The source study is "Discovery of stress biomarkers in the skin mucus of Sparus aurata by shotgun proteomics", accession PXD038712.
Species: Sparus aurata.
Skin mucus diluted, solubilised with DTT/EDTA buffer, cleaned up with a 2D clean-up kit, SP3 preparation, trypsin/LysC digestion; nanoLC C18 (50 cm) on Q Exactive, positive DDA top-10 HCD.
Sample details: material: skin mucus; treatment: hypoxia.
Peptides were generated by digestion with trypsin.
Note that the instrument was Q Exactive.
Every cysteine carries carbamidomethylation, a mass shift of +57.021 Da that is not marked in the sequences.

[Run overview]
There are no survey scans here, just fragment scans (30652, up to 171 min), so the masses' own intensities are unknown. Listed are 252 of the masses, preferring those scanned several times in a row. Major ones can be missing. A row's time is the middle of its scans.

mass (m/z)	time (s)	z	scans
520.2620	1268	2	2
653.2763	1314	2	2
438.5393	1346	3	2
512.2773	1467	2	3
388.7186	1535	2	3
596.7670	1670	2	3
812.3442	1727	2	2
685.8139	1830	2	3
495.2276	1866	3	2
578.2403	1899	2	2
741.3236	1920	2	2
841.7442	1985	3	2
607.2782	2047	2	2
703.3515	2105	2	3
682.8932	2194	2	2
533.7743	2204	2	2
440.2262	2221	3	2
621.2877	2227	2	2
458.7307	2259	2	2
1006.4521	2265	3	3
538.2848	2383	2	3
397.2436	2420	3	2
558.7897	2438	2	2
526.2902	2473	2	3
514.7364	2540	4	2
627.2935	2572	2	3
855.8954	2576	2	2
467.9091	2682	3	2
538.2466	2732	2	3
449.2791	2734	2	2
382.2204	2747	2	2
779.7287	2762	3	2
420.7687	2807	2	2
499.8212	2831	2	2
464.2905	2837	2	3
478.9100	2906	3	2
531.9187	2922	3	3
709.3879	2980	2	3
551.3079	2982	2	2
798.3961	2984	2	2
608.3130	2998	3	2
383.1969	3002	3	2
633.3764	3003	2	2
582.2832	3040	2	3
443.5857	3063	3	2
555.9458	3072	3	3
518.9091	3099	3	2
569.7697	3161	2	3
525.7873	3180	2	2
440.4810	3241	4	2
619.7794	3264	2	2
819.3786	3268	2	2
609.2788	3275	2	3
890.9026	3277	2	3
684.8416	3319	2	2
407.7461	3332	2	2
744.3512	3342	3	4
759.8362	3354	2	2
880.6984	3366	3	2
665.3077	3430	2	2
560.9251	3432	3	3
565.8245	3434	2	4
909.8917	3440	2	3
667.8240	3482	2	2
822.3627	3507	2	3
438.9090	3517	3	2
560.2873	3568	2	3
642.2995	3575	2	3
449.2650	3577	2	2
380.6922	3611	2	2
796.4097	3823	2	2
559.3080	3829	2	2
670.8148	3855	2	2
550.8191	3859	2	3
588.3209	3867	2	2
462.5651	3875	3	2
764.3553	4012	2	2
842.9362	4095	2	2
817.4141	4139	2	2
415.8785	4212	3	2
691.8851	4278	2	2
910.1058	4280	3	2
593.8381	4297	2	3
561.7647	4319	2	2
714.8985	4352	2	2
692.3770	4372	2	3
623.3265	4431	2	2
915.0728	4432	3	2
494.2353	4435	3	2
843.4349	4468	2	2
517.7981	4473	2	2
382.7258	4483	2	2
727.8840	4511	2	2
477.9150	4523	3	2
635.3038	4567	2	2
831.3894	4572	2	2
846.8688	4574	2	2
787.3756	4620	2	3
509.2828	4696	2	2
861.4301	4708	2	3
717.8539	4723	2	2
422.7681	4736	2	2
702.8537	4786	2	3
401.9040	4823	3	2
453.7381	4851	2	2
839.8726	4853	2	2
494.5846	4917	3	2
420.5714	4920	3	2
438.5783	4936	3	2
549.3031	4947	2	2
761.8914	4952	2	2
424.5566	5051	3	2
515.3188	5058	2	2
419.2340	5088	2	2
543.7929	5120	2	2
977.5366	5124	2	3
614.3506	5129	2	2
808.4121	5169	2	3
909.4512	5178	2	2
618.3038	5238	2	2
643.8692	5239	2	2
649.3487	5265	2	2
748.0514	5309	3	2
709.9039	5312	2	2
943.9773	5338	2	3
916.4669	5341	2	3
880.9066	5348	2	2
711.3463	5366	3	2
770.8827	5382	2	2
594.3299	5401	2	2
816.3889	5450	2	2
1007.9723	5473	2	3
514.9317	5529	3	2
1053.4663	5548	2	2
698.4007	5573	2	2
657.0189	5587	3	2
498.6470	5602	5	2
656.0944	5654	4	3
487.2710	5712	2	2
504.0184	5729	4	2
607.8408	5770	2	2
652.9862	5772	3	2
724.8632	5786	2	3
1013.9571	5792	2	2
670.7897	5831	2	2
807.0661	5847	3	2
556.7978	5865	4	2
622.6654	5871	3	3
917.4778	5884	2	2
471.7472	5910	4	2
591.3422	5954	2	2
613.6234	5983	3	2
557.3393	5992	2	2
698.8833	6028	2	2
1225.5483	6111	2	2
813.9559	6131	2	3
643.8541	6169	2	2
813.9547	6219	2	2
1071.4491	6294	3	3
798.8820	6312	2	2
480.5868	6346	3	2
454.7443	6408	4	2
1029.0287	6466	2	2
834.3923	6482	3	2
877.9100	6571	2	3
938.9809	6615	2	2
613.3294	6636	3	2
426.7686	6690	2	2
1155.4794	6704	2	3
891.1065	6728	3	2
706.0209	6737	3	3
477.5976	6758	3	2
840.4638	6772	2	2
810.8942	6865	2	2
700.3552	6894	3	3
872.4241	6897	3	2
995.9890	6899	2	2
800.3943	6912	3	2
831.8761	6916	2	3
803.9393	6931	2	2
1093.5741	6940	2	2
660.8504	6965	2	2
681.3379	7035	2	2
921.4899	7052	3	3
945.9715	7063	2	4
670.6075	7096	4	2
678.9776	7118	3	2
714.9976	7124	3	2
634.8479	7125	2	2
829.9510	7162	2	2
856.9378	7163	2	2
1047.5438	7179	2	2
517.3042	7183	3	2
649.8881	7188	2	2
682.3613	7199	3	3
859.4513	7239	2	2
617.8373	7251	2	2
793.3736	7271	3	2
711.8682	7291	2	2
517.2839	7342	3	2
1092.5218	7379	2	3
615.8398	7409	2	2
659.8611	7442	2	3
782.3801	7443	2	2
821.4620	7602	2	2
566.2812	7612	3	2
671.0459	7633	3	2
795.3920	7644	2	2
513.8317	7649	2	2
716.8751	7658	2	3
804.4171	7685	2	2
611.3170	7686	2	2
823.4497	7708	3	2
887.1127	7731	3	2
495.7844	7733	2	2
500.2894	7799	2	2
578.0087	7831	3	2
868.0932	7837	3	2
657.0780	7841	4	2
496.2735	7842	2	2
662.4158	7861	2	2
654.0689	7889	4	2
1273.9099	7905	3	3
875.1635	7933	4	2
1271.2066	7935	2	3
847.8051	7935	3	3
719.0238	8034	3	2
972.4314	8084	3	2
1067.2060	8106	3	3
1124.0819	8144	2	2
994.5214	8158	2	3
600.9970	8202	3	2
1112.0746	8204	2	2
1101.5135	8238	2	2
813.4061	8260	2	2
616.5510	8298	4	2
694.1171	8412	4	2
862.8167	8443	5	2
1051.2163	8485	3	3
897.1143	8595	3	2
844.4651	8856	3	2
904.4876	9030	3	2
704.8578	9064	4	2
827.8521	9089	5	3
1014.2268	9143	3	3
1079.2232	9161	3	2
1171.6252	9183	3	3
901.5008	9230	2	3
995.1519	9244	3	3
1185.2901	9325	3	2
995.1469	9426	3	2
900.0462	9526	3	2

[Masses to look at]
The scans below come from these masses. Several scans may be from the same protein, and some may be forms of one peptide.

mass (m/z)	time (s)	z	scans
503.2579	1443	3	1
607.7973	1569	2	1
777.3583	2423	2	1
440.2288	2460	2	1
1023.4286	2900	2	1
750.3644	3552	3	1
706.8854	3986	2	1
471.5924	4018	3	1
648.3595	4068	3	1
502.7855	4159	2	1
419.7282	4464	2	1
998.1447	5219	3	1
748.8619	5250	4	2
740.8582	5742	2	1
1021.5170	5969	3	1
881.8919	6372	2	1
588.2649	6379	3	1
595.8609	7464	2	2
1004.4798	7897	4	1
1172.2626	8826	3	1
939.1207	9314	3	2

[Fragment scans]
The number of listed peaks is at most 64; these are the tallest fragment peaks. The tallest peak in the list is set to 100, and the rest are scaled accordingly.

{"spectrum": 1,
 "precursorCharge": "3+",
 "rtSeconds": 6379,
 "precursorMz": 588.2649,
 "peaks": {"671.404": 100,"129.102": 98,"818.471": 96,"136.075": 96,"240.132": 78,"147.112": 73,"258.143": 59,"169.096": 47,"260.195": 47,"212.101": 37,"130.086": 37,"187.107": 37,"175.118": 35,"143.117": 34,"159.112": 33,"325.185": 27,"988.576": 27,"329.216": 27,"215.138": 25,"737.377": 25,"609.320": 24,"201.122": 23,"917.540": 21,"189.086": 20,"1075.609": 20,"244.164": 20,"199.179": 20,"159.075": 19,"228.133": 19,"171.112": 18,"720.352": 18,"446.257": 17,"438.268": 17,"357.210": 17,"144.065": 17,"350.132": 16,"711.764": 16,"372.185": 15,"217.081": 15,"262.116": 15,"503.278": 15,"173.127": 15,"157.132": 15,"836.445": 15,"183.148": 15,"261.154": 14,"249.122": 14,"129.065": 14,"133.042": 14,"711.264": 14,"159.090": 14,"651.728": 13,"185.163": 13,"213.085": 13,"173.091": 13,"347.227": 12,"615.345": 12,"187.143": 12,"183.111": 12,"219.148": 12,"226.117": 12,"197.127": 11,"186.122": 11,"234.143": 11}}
Shortlist:
1. DTFNTCGMVQYADIK | 99%
Interpreted peaks: y1-H2O = 129.102, y1-NH3 = 130.086, C(cam) immonium = 133.042, Y immonium = 136.075, y1 = 147.112, a2 = 189.086, b2 = 217.081, y2 = 260.195, internal YAD = 350.132, y3-H2O = 357.210, y4 = 446.257, y5 = 609.320, y6-NH3 = 720.352, y6 = 737.377, y7 = 836.445

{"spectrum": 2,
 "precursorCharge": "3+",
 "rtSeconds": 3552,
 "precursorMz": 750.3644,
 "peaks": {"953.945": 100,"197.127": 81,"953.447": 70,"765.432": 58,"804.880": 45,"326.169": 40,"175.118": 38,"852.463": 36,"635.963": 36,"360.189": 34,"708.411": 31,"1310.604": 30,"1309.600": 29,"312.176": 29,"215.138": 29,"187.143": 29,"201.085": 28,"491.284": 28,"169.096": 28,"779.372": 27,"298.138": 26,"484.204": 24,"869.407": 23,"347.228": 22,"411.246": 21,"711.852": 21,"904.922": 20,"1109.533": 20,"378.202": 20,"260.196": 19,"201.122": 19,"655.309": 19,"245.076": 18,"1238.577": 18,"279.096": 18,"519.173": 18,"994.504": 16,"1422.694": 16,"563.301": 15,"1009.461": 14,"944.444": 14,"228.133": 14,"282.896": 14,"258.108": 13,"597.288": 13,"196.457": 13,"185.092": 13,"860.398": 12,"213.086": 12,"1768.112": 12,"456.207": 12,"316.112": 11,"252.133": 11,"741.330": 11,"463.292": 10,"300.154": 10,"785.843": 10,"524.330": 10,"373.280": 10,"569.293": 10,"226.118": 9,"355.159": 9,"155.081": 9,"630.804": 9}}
Shortlist:
1. LTEPAEGEIAEDSKTDTDSLK | 90%
Interpreted peaks: internal PA = 169.096, a2 = 187.143, b2-H2O = 197.127, internal AE = 201.085, internal SL = 201.122, b2 = 215.138, internal ED = 245.076, internal AEG = 258.108, y2 = 260.196, internal EPA = 298.138, internal GEI = 300.154, internal EGE = 316.112, b3-H2O = 326.169, y3 = 347.228, internal PAEG = 355.159, internal PAEGE = 484.204, y5 = 563.301, internal PAEGEI = 597.288, y18 3+ = 635.963, y12 2+ = 655.309, y13 2+ = 711.852, y7 = 779.372, y15 2+ = 804.880, y16-H2O 2+ = 860.398, y16 2+ = 869.407, y17 2+ = 904.922, y18-H2O 2+ = 944.444, y18 2+ = 953.447, y18 2+ M+1 = 953.945, y9 = 994.504, y19-NH3 2+ = 1009.461, y10 = 1109.533, y11 = 1238.577, y12 = 1309.600, y12 M+1 = 1310.604, y13 = 1422.694

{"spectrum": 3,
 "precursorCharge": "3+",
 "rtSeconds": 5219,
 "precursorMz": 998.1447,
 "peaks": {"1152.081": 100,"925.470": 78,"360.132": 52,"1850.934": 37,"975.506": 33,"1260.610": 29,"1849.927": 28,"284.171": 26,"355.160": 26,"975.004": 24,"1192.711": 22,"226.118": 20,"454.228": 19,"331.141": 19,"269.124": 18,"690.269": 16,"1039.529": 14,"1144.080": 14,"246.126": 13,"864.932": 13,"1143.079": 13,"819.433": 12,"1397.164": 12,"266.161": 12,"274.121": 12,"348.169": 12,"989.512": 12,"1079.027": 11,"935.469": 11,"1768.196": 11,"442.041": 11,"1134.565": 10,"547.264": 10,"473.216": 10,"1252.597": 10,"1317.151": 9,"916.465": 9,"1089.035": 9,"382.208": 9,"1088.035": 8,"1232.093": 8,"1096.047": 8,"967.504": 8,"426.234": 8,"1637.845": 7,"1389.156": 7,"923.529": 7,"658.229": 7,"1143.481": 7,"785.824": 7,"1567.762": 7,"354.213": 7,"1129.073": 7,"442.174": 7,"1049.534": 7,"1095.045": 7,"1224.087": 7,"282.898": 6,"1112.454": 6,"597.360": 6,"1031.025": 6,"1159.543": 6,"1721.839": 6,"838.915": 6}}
Shortlist:
1. AQCLGCPQEVPDNSEDLRGPLTASIHK | 90%
Interpreted peaks: internal PQ = 226.118, internal CL-CO = 246.126, y2-H2O = 266.161, internal CL = 274.121, y2 = 284.171, internal CLG = 331.141, internal PQE = 355.160, b3 = 360.132, internal PQEV = 454.228, b4 = 473.216, internal PDNSED = 658.229, b6 = 690.269, y15 2+ = 819.433, y17-H2O 2+ = 916.465, y9 = 923.529, y17 2+ = 925.470, y18 2+ = 975.004, y18 2+ M+1 = 975.506, y19-NH3 2+ = 1031.025, y19 2+ = 1039.529, y20-NH3 2+ = 1095.045, y21-H2O 2+ = 1143.079, b10 = 1143.481, y21 2+ = 1152.081, y11 = 1192.711, y22 2+ = 1232.093, y23 2+ = 1260.610, y24 2+ = 1317.151, y25 2+ = 1397.164, y15 = 1637.845, y17 = 1849.927, y17 M+1 = 1850.934

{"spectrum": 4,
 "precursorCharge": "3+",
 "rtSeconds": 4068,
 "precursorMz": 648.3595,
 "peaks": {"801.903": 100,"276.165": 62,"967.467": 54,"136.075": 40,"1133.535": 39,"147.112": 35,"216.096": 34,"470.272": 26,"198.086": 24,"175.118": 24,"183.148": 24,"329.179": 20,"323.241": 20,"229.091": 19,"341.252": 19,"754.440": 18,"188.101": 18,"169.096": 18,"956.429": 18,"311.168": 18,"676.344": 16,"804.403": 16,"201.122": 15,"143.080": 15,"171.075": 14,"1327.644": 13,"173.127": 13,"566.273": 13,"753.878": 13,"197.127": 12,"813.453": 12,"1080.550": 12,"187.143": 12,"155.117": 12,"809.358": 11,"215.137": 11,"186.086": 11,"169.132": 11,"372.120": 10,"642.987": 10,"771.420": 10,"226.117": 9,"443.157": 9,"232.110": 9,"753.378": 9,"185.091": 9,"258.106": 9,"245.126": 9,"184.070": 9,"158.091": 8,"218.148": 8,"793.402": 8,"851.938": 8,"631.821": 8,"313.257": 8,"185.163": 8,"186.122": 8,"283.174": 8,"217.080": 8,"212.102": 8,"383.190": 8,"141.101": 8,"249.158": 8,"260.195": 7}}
Shortlist:
1. KLVPPFKPQVTSETDTR | 90%
Interpreted peaks: y1-NH3 = 158.091, y1 = 175.118, y2 = 276.165, internal QVT-H2O = 311.168, a3 = 313.257, b3-H2O = 323.241, internal QVT = 329.179, b3 = 341.252, internal PPFK = 470.272, y13 2+ = 753.378, y13 2+ M+1 = 753.878, y14 2+ = 801.903, y7 = 809.358, y10 = 1133.535

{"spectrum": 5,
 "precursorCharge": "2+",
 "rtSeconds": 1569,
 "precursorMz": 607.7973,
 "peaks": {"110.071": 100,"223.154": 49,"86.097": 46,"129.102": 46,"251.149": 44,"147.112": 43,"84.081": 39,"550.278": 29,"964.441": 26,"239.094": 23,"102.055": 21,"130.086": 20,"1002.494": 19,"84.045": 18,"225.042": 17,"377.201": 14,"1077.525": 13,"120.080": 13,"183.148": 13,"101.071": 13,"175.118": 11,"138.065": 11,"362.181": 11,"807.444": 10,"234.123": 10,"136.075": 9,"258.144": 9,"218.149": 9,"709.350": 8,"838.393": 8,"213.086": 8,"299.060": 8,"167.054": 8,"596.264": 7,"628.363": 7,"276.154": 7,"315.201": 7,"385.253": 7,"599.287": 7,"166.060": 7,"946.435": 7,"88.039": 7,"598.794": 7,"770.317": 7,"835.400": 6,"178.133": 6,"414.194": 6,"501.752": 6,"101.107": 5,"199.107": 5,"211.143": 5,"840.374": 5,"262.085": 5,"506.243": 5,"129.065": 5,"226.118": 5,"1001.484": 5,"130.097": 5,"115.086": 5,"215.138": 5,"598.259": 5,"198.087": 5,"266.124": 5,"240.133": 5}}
Shortlist:
1. HLESELETEK | 99%
Interpreted peaks: E-H2O immonium = 84.045, K-NH3 immonium = 84.081, L/I immonium = 86.097, K immonium = 101.107, E immonium = 102.055, H immonium = 110.071, y1-H2O = 129.102, y1-NH3 = 130.086, y1 = 147.112, a2 = 223.154, b2 = 251.149, y2-H2O = 258.144, y2 = 276.154, b3-H2O = 362.181, y3 = 377.201, y4 = 506.243, b5 = 596.264, p-H2O 2+ = 598.794, p-NH3 2+ = 599.287, b6 = 709.350, y7 = 835.400, b7 = 838.393, y8-H2O = 946.435, y8 = 964.441, y9 = 1077.525

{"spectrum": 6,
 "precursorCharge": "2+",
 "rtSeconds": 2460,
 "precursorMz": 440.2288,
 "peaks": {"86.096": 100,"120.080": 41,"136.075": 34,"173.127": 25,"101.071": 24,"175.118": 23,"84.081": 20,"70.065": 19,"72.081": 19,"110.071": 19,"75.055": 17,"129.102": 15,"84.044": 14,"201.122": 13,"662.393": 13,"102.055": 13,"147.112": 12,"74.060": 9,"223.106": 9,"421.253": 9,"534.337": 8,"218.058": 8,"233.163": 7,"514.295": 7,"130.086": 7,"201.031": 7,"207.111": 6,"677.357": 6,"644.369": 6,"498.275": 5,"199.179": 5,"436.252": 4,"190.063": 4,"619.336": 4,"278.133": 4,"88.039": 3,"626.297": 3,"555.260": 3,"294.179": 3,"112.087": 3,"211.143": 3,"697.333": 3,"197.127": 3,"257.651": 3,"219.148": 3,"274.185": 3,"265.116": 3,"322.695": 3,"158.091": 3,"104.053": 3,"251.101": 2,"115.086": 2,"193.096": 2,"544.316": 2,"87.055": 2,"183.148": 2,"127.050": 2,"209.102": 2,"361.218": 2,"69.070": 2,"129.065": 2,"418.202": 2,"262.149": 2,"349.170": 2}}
Shortlist:
1. GCQIFVR | 99%
Interpreted peaks: V immonium = 72.081, Q-NH3 immonium = 84.044, L/I immonium = 86.096, Q immonium = 101.071, R-NH3 immonium = 112.087, F immonium = 120.080, y1-NH3 = 158.091, y1 = 175.118, a2 = 190.063, b2 = 218.058, y2 = 274.185, y3 = 421.253, y4 = 534.337, y5 = 662.393

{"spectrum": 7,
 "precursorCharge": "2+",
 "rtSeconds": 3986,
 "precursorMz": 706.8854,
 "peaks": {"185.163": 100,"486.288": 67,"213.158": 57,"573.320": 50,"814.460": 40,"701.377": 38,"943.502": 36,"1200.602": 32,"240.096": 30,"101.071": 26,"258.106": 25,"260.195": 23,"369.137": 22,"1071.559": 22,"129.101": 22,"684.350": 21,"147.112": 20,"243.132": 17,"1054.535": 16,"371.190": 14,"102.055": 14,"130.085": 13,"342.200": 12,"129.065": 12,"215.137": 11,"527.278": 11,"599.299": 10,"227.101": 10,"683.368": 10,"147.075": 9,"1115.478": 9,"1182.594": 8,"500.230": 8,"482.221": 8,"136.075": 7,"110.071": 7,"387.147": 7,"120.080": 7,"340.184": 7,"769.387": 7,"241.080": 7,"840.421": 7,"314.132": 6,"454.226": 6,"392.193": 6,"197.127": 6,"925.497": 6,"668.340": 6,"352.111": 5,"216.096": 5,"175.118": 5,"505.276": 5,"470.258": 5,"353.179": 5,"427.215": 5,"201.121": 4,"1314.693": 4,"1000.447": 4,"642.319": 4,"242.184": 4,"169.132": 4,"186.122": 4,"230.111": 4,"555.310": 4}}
Shortlist:
1. VLEQEIQSPELK | 99%
Interpreted peaks: Q immonium = 101.071, E immonium = 102.055, y1-H2O = 129.101, y1-NH3 = 130.085, y1 = 147.112, a2 = 185.163, b2 = 213.158, internal LE-CO = 215.137, internal QS = 216.096, internal PE = 227.101, internal EQ-CO = 230.111, internal EQ-H2O = 240.096, y2-H2O = 242.184, internal LE = 243.132, internal EQ = 258.106, y2 = 260.195, internal SPE = 314.132, internal PEL = 340.184, b3 = 342.200, internal LEQ-H2O = 353.179, internal EQE-H2O = 369.137, internal LEQ = 371.190, internal EQE = 387.147, internal SPEL = 427.215, b4 = 470.258, y4 = 486.288, internal LEQE = 500.230, y9-H2O 2+ = 527.278, y5-H2O = 555.310, y5 = 573.320, b5 = 599.299, y6-H2O = 683.368, y6-NH3 = 684.350, y6 = 701.377, y7 = 814.460, y8-H2O = 925.497, y8 = 943.502, y9-NH3 = 1054.535, y9 = 1071.559, y10-H2O = 1182.594, y10 = 1200.602

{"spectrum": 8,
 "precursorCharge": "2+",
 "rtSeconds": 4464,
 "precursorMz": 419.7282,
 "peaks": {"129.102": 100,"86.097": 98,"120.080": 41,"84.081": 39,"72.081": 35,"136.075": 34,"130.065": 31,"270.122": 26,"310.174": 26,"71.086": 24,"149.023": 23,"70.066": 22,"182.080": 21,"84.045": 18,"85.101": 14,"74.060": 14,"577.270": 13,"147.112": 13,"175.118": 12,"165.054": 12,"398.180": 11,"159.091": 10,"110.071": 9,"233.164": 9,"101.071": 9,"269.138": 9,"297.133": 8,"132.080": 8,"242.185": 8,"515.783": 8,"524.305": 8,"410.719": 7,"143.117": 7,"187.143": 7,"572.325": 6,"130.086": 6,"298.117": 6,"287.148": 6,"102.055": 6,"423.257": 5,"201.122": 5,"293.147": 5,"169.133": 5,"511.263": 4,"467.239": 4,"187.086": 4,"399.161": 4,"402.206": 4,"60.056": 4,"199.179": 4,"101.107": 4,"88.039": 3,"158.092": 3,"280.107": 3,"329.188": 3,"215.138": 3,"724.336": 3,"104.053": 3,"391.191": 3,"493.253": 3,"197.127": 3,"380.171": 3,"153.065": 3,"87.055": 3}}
Shortlist: unknown

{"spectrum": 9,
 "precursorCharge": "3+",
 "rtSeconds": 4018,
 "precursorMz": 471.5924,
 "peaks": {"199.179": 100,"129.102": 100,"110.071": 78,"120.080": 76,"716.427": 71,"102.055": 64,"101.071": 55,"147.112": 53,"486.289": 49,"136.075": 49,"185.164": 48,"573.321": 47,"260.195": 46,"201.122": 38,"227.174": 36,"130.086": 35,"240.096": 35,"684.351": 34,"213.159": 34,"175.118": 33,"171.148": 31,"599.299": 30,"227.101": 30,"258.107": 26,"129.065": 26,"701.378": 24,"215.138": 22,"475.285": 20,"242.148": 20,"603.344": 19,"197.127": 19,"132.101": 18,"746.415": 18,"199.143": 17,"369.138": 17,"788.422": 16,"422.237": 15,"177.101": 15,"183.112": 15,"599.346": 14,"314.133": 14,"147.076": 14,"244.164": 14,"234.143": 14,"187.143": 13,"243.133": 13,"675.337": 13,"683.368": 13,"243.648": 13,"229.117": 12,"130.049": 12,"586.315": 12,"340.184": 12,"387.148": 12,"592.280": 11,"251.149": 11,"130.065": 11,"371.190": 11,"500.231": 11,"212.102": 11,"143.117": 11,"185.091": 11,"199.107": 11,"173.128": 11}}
Same neutral mass as scan 7, at another charge. Shared peaks include scan 7's b2, b5, y1, y2, y4, y5 and y6.
Shortlist:
1. VLEQEIQSPELK | 99%
Interpreted peaks: Q immonium = 101.071, E immonium = 102.055, y1-H2O = 129.102, y1-NH3 = 130.086, y1 = 147.112, a2 = 185.164, b2 = 213.159, y4 2+ = 243.648, y2 = 260.195, internal SPE = 314.133, internal PEL = 340.184, internal EQE-H2O = 369.138, internal LEQ = 371.190, internal EQE = 387.148, y4 = 486.289, internal LEQE = 500.231, y5 = 573.321, b5 = 599.299, y6-H2O = 683.368, y6-NH3 = 684.351, y6 = 701.378

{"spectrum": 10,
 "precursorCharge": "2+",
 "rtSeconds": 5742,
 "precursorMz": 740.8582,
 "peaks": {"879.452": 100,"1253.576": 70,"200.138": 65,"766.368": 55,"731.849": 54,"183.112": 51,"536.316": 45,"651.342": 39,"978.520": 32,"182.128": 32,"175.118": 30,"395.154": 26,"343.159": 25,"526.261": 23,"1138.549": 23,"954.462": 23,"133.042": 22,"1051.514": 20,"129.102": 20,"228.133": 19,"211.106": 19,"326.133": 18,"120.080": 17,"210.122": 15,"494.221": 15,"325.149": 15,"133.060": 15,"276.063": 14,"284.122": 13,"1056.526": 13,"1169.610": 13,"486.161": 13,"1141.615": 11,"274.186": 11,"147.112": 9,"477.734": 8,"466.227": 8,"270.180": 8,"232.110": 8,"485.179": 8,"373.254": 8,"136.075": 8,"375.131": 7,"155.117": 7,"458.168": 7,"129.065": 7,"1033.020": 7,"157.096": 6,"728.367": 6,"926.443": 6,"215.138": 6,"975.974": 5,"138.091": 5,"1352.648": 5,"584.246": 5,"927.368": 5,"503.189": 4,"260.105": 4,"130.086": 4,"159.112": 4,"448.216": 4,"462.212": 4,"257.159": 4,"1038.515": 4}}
Shortlist:
1. QVDCVLDDYVVR | 99%
Interpreted peaks: C(cam) immonium = 133.042, Y immonium = 136.075, y1 = 175.118, a2 = 200.138, b2-H2O = 210.122, b2-NH3 = 211.106, b2 = 228.133, internal CV-CO = 232.110, y2-NH3 = 257.159, internal CV = 260.105, y2 = 274.186, internal DC = 276.063, b3-H2O = 325.149, b3-NH3 = 326.133, b3 = 343.159, y3 = 373.254, internal VDC = 375.131, b4-H2O = 485.179, b4-NH3 = 486.161, b4 = 503.189, y4 = 536.316, b5-H2O = 584.246, y5 = 651.342, p-H2O 2+ = 731.849, y6 = 766.368, y7 = 879.452, y8 = 978.520, y9 = 1138.549, y10 = 1253.576, y11 = 1352.648
Probable second peptide in the scan: GVLVGEREDTLPPEYRFDK (3+), giving y1 = 147.112, b2 = 157.096, b3 = 270.180, y5 = 728.367, y7 = 954.462, y8 = 1051.514, b10 = 1056.526, b11 = 1169.610

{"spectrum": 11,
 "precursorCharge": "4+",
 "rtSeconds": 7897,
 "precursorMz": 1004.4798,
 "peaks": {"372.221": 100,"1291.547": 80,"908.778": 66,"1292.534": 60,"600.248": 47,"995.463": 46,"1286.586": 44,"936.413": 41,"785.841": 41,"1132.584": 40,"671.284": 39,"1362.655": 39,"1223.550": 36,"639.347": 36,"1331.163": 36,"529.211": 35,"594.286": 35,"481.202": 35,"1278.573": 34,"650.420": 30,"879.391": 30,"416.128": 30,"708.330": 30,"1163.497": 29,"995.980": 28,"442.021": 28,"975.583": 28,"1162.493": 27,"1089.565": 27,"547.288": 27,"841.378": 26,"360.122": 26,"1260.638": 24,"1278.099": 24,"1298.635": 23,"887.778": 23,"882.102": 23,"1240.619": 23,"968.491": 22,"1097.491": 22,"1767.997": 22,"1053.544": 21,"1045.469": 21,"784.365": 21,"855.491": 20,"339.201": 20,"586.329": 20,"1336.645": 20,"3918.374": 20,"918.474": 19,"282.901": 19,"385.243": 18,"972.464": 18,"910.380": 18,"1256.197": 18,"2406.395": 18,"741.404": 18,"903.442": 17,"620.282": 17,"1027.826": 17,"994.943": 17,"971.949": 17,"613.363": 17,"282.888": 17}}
Shortlist:
1. [Acetyl]-ATEHINGNGPEEPM[Oxidation]DTSAAVTHSEHFQTLLEAGLPQK | 90%
Interpreted peaks: internal LPQ = 339.201, internal PM[Oxidation]D = 360.122, y3 = 372.221, b4 = 481.202, b5 = 594.286, y6 = 613.363, b6 = 708.330, y13 2+ = 741.404, y8 = 855.491, b8 = 879.391, y25 3+ = 908.778, b9 = 936.413, y17 2+ = 968.491, y19 2+ = 1053.544, y21 2+ = 1132.584, b11 = 1162.493, b11 M+1 = 1163.497, y23 2+ = 1240.619, b12 = 1291.547, y25 2+ = 1362.655

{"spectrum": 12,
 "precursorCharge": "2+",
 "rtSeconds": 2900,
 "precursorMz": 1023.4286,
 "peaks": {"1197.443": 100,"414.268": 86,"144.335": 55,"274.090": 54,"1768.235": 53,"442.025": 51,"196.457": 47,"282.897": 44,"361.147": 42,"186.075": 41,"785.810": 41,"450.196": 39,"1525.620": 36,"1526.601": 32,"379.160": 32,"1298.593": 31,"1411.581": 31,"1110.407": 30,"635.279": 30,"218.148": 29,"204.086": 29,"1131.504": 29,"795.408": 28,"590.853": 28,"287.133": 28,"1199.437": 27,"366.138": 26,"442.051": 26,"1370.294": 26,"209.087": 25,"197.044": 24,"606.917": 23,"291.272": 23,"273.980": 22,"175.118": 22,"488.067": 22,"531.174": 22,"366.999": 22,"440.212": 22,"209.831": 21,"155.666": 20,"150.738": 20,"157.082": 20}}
Shortlist:
1. YSQAANTISDMNDCEQAK | 90%
Interpreted peaks: y2 = 218.148, internal SQA = 287.133, b3-H2O = 361.147, b3 = 379.160, b4 = 450.196, b6 = 635.279, y9 = 1110.407, y10 = 1197.443, b13 = 1411.581, y13 = 1525.620

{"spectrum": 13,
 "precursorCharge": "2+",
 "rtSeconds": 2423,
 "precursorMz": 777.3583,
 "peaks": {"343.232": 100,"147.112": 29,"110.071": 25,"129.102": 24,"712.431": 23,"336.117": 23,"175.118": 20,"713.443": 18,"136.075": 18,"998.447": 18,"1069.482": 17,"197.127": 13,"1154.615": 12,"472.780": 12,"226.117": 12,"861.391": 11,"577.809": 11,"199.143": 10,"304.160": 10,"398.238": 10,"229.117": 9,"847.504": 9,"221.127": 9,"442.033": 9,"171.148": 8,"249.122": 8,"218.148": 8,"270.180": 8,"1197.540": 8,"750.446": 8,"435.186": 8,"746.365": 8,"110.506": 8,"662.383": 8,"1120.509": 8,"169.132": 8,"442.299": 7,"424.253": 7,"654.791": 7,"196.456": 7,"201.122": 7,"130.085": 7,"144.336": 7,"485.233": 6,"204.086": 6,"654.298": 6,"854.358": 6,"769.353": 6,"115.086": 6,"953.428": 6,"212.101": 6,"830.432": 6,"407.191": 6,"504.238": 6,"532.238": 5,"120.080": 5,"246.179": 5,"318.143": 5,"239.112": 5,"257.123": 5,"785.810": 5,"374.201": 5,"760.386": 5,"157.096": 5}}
Shortlist:
1. DLQQAHDELAEER | 90%
Interpreted peaks: H immonium = 110.071, y1 = 175.118, a2 = 201.122, b2 = 229.117, y2 = 304.160, b4 = 485.233, y4 = 504.238, y11-H2O 2+ = 654.298, y11-NH3 2+ = 654.791, y6 = 746.365, y7 = 861.391, y8 = 998.447, y9 = 1069.482, y10 = 1197.540

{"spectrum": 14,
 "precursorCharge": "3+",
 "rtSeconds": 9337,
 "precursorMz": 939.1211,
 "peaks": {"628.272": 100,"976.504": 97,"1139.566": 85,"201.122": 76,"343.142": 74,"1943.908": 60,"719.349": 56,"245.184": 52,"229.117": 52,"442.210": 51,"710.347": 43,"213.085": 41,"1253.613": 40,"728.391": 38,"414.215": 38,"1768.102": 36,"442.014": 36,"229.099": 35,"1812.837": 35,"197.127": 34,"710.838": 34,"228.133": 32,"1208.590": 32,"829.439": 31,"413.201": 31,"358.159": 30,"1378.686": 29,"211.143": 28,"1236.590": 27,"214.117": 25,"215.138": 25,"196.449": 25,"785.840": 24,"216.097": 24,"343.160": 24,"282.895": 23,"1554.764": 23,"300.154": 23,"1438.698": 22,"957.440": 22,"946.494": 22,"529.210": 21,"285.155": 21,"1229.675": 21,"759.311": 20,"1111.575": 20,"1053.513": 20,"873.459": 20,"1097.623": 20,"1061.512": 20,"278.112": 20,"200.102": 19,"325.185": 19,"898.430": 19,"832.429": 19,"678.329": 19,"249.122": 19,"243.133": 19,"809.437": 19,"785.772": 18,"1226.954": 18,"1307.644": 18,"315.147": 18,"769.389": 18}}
Shortlist:
1. TLRDIETFYNTTVEEMPMNVADLL | 90%
Interpreted peaks: b2-H2O = 197.127, b2 = 215.138, y2 = 245.184, internal NVA = 285.155, internal ADL = 300.154, internal PMN = 343.142, internal DIE = 358.159, internal PMNV = 442.210, internal PMNVAD = 628.272, b12-H2O 2+ = 719.349, b6 = 728.391, b13-NH3 2+ = 769.389, b7 = 829.439, b15-NH3 2+ = 898.430, b8 = 976.504, a9 = 1111.575, b9 = 1139.566, b10-NH3 = 1236.590, b10 = 1253.613, b12-NH3 = 1438.698, b13 = 1554.764, b15 = 1812.837, b16 = 1943.908

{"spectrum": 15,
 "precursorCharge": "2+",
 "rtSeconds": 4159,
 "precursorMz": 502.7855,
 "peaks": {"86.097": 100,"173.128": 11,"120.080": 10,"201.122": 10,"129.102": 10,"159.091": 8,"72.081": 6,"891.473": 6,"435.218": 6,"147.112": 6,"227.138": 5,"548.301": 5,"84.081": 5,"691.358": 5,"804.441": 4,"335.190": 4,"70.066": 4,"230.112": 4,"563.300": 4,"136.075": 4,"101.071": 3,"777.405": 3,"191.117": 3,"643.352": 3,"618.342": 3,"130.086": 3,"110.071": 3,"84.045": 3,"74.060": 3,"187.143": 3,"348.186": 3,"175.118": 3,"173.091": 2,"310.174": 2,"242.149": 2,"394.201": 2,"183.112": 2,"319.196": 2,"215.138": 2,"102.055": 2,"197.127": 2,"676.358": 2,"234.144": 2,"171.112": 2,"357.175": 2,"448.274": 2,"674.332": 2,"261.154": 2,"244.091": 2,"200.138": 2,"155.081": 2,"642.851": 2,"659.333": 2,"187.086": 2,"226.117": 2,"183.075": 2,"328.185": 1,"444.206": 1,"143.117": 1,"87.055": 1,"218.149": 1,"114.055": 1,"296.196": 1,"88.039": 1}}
Shortlist:
1. ISIQDITSK | 99%
Interpreted peaks: T immonium = 74.060, Q-NH3 immonium = 84.045, K-NH3 immonium = 84.081, L/I immonium = 86.097, D immonium = 88.039, Q immonium = 101.071, y1-H2O = 129.102, y1-NH3 = 130.086, y1 = 147.112, a2 = 173.128, b2-H2O = 183.112, internal IT-CO = 187.143, internal IT-H2O = 197.127, b2 = 201.122, internal IT = 215.138, y2 = 234.144, internal IQ = 242.149, internal QD = 244.091, b3-H2O = 296.196, y3 = 335.190, internal IQD = 357.175, internal SIQD = 444.206, y4 = 448.274, y5 = 563.300, y6-NH3 = 674.332, y6 = 691.358, y7 = 804.441, y8 = 891.473

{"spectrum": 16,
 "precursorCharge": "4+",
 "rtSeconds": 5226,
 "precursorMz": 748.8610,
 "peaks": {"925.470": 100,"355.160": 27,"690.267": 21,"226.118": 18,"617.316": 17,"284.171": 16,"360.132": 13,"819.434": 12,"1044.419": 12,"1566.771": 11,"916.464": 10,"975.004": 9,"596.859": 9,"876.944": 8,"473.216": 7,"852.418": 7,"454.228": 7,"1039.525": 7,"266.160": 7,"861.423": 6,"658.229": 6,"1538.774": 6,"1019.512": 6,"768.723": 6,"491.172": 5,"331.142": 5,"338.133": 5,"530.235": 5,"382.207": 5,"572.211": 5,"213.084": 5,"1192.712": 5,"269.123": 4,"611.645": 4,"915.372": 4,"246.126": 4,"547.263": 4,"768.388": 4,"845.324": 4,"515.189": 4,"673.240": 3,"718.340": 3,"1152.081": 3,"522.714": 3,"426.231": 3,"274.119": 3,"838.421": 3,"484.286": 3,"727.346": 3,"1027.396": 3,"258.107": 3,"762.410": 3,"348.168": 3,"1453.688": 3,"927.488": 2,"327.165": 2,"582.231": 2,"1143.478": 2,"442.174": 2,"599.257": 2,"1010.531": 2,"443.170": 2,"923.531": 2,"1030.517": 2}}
Same neutral mass as scan 3, in a different charge state and at about the same time. Shared peaks include that scan's y2, y9, y11, y15 2+, y17 2+, y18 2+, y19 2+ and y21 2+.
Shortlist:
1. AQCLGCPQEVPDNSEDLRGPLTASIHK | 99%
Interpreted peaks: internal PD = 213.084, internal PQ = 226.118, internal CL-CO = 246.126, internal QE = 258.107, y2-H2O = 266.160, internal CL = 274.119, y2 = 284.171, internal CLG = 331.142, internal PQE = 355.160, b3 = 360.132, internal GCPQ = 443.170, internal PQEV = 454.228, b4 = 473.216, y4 = 484.286, internal CLGC = 491.172, internal CPQE = 515.189, b5 = 530.235, y11 2+ = 596.859, y17 3+ = 617.316, internal PDNSED = 658.229, b6-NH3 = 673.240, b6 = 690.267, y14 2+ = 762.410, y21 3+ = 768.388, y21 3+ M+1 = 768.723, y15 2+ = 819.434, y16 2+ = 876.944, b8 = 915.372, y17-H2O 2+ = 916.464, y9 = 923.531, y17 2+ = 925.470, y18 2+ = 975.004, b9-NH3 = 1027.396, y19-H2O 2+ = 1030.517, y19 2+ = 1039.525, b9 = 1044.419, b10 = 1143.478, y21 2+ = 1152.081, y11 = 1192.712

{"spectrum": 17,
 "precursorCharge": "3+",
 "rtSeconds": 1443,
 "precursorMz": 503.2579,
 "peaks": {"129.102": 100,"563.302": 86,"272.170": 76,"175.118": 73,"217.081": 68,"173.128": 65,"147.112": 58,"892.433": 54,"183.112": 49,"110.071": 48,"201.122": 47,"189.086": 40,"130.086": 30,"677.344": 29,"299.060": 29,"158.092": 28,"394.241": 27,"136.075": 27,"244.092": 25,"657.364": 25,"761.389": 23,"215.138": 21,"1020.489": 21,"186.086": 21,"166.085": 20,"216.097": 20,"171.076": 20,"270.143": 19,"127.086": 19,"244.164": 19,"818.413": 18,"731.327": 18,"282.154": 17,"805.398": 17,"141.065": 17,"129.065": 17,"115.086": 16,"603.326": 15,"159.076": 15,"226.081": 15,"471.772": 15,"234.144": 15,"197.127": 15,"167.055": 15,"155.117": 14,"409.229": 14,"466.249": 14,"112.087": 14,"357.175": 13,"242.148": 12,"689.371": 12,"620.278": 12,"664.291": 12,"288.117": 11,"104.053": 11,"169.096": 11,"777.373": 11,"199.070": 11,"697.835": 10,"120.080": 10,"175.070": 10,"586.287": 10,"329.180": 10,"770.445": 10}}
Shortlist:
1. LSSSLQSQNPGHPR | 99%
Interpreted peaks: H immonium = 110.071, R-NH3 immonium = 112.087, y1-NH3 = 158.092, a2 = 173.128, internal SS = 175.070, y1 = 175.118, b2-H2O = 183.112, b2 = 201.122, internal QS = 216.097, internal LQ = 242.148, b3-H2O = 270.143, y2 = 272.170, y5 2+ = 282.154, internal SLQ = 329.180, b4-H2O = 357.175, y3 = 409.229, y4 = 466.249, y5 = 563.302, y6 = 677.344, y13 2+ = 697.835, y7 = 805.398, y8 = 892.433, y9 = 1020.489

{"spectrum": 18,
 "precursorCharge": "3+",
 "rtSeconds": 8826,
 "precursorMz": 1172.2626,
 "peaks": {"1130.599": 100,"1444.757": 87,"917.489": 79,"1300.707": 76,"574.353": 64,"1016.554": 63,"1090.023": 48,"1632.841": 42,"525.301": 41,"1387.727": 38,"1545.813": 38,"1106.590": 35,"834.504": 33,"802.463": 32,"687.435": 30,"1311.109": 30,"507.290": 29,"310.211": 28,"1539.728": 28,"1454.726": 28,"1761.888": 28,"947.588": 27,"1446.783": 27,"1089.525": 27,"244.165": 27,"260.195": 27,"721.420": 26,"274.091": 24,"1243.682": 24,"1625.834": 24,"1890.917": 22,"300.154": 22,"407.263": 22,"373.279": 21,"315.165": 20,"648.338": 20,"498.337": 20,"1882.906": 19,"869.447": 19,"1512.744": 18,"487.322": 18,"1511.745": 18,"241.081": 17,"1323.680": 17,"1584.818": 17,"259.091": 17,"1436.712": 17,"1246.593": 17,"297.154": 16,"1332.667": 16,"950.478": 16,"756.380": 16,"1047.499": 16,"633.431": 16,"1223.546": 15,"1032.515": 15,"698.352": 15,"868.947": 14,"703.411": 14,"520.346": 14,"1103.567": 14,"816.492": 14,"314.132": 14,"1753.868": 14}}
Shortlist:
1. EGKPLPVILCDTMGLEESTGSGLNVDDISNILK | 99%
Interpreted peaks: internal EE-H2O = 241.081, y4 2+ = 244.165, internal EE = 259.091, y2 = 260.195, b3-H2O = 297.154, internal GLE = 300.154, internal LPV = 310.211, b3 = 315.165, y3 = 373.279, internal PLPV = 407.263, y4 = 487.322, b5-H2O = 507.290, internal PLPVI = 520.346, b5 = 525.301, y5 = 574.353, internal PLPVIL = 633.431, y6 = 687.435, internal PVILCD = 698.352, b7-H2O = 703.411, b7 = 721.420, b14 2+ = 756.380, y7 = 802.463, b8-H2O = 816.492, b8 = 834.504, y8 = 917.489, b9 = 947.588, y9 = 1016.554, y10 = 1130.599, y11 = 1243.682, y12 = 1300.707, b12 = 1323.680, y13 = 1387.727, b13-H2O = 1436.712, y14 = 1444.757, b13 = 1454.726, b14 = 1511.745, b14 M+1 = 1512.744, y15 = 1545.813, y16 = 1632.841, b16 = 1753.868, y17 = 1761.888, b17 = 1882.906, y18 = 1890.917

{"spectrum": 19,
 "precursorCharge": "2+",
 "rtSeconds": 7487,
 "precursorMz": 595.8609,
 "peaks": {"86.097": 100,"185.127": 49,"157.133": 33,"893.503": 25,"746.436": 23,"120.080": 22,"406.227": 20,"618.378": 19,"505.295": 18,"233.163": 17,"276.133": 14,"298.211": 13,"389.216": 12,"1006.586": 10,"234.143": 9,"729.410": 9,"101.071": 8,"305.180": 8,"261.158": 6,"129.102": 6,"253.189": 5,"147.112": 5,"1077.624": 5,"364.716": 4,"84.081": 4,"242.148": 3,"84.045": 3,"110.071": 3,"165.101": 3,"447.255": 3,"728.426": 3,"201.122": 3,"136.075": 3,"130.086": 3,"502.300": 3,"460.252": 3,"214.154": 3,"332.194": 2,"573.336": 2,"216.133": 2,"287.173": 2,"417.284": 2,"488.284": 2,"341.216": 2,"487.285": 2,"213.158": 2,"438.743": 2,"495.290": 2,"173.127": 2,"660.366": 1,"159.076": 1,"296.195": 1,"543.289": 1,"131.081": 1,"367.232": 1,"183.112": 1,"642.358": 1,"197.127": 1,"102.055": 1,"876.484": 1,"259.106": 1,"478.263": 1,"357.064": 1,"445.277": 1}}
Shortlist:
1. LALFQIVTASK | 99%
Interpreted peaks: Q-NH3 immonium = 84.045, K-NH3 immonium = 84.081, L/I immonium = 86.097, Q immonium = 101.071, F immonium = 120.080, y1-H2O = 129.102, y1-NH3 = 130.086, internal AS-CO = 131.081, y1 = 147.112, a2 = 157.133, internal AS = 159.076, internal VT-CO = 173.127, internal VT-H2O = 183.112, b2 = 185.127, internal VT = 201.122, internal IV = 213.158, internal QI-CO = 214.154, y2-H2O = 216.133, internal LF-CO = 233.163, y2 = 234.143, internal QI = 242.148, internal LF = 261.158, internal FQ = 276.133, y3-H2O = 287.173, b3 = 298.211, y3 = 305.180, internal ALF = 332.194, internal QIV = 341.216, y7-H2O 2+ = 364.716, internal LFQ = 389.216, y4 = 406.227, a4 = 417.284, y8-NH3 2+ = 438.743, b4 = 445.277, y8 2+ = 447.255, internal ALFQ = 460.252, y5-H2O = 487.285, internal FQIV = 488.284, internal LFQI = 502.300, y5 = 505.295, b5 = 573.336, y6 = 618.378, y7-H2O = 728.426, y7-NH3 = 729.410, y7 = 746.436, y8-NH3 = 876.484, y8 = 893.503, y9 = 1006.586, y10 = 1077.624

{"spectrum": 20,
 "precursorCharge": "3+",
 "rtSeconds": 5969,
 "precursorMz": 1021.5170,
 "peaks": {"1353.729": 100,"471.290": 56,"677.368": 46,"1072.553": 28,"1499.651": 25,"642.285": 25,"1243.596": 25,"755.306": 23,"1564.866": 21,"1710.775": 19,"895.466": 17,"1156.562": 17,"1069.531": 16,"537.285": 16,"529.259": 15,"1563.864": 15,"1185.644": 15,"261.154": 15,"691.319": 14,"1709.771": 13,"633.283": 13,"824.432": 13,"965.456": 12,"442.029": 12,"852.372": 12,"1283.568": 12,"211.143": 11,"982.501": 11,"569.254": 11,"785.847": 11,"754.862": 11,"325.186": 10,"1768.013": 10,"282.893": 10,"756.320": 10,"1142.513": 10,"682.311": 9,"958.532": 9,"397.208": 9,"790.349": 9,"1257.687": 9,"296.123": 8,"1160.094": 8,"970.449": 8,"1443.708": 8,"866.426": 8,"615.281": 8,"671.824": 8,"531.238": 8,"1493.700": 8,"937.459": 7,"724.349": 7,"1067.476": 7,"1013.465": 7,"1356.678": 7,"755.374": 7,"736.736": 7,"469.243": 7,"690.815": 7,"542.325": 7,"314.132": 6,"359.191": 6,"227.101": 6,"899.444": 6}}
Shortlist:
1. DTPSESKPPASTDGEPIPAIDTNSLAPINK | 90%
Interpreted peaks: y2 = 261.154, b3-H2O = 296.123, b3 = 314.132, internal PIN = 325.186, internal GEPI = 397.208, y4 = 471.290, internal PSESK = 529.259, y5 = 542.325, internal PPASTD = 569.254, y13 2+ = 677.368, y10 = 1072.553, y11 = 1185.644, y13 = 1353.729, b15 = 1499.651, y15 = 1563.864, y15 M+1 = 1564.866, b17 = 1709.771, b17 M+1 = 1710.775

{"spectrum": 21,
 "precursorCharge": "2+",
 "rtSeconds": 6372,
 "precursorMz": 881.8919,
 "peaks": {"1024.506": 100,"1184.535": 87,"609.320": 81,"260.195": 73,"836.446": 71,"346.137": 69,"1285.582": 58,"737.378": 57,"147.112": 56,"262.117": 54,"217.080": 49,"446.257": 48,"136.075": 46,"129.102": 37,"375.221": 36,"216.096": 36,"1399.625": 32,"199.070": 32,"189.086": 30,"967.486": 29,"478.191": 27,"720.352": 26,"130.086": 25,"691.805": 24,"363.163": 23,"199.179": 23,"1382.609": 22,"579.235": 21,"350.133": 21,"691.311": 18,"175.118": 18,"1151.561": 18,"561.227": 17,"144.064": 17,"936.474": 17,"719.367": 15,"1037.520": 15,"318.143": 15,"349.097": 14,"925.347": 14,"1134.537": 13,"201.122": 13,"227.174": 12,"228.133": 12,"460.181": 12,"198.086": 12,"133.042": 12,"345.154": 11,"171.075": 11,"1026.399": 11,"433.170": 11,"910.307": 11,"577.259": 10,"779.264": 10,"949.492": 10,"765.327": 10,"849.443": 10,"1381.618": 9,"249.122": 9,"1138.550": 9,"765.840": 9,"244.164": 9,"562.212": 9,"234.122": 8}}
Same neutral mass as scan 1, in a different charge state and at about the same time. Recurring here: scan 1's b2, y1, y2, y4, y5, y6 and y7.
Shortlist:
1. DTFNTCGMVQYADIK | 99%
Interpreted peaks: y1-H2O = 129.102, y1-NH3 = 130.086, C(cam) immonium = 133.042, Y immonium = 136.075, y1 = 147.112, a2 = 189.086, internal NT-H2O = 198.086, b2-H2O = 199.070, internal NT = 216.096, b2 = 217.080, internal VQ = 228.133, internal FN-CO = 234.122, internal TF = 249.122, y2 = 260.195, internal FN = 262.117, internal TFN-H2O = 345.154, b3-H2O = 346.137, internal CGM = 349.097, internal YAD = 350.133, internal TFN = 363.163, y3 = 375.221, y4 = 446.257, b4-H2O = 460.181, b4 = 478.191, b5-H2O = 561.227, b5-NH3 = 562.212, b5 = 579.235, y5 = 609.320, y12-H2O 2+ = 691.311, y12-NH3 2+ = 691.805, y6-H2O = 719.367, y6-NH3 = 720.352, y6 = 737.378, b7-NH3 = 779.264, y7 = 836.446, b8-NH3 = 910.307, y8 = 967.486, y9 = 1024.506, b9 = 1026.399, y10 = 1184.535, y11 = 1285.582, y12-H2O = 1381.618, y12-NH3 = 1382.609, y12 = 1399.625

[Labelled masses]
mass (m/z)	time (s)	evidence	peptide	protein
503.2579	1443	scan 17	LSSSLQSQNPGHPR	SRP72
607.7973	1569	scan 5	HLESELETEK	cgnb
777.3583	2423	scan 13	DLQQAHDELAEER	cgnb
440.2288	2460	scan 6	GCQIFVR	HNRNPM
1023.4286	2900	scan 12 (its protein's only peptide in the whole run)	YSQAANTISDMNDCEQAK	ERO1B (rests on one peptide)
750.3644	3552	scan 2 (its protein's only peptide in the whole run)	LTEPAEGEIAEDSKTDTDSLK	TRAPPC10 (rests on one peptide)
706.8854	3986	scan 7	VLEQEIQSPELK	s100w
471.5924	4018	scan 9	VLEQEIQSPELK	s100w
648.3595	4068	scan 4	KLVPPFKPQVTSETDTR	AKT2
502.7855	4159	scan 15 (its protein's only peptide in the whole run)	ISIQDITSK	CASP6 (rests on one peptide)
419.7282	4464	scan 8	unknown	-
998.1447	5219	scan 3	AQCLGCPQEVPDNSEDLRGPLTASIHK	kng1
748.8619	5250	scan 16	AQCLGCPQEVPDNSEDLRGPLTASIHK	kng1
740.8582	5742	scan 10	QVDCVLDDYVVR	kng1
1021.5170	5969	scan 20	DTPSESKPPASTDGEPIPAIDTNSLAPINK	cgnb
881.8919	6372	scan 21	DTFNTCGMVQYADIK	HNRNPM
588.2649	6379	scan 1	DTFNTCGMVQYADIK	HNRNPM
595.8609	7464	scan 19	LALFQIVTASK	kng1
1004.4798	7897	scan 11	[Acetyl]-ATEHINGNGPEEPM[Oxidation]DTSAAVTHSEHFQTLLEAGLPQK	SYNCRIP
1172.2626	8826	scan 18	EGKPLPVILCDTMGLEESTGSGLNVDDISNILK	Interferon-induced protein 44-like (A0A671V4W5)
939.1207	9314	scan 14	TLRDIETFYNTTVEEMPMNVADLL	RNA helicase (A0A671XKQ0)

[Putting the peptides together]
- Scans 1, 6 and 21: 2 peptides of Heterogeneous nuclear ribonucleoprotein M (HNRNPM, A0A671YYM3). These scans cover residues 624-630 and 643-657 of its 702 residues.
- Scans 3, 10, 16 and 19: 3 peptides of Cystatin kininogen-type domain-containing protein (kng1, A0A671TP38). These scans cover residues 61-71, 129-140 and 143-169 of its 380 residues.
- Scans 5, 13 and 20: 3 peptides of Cingulin b (cgnb, A0A671UQ60). These scans cover residues 230-259, 456-468 and 950-959 of its 1206 residues.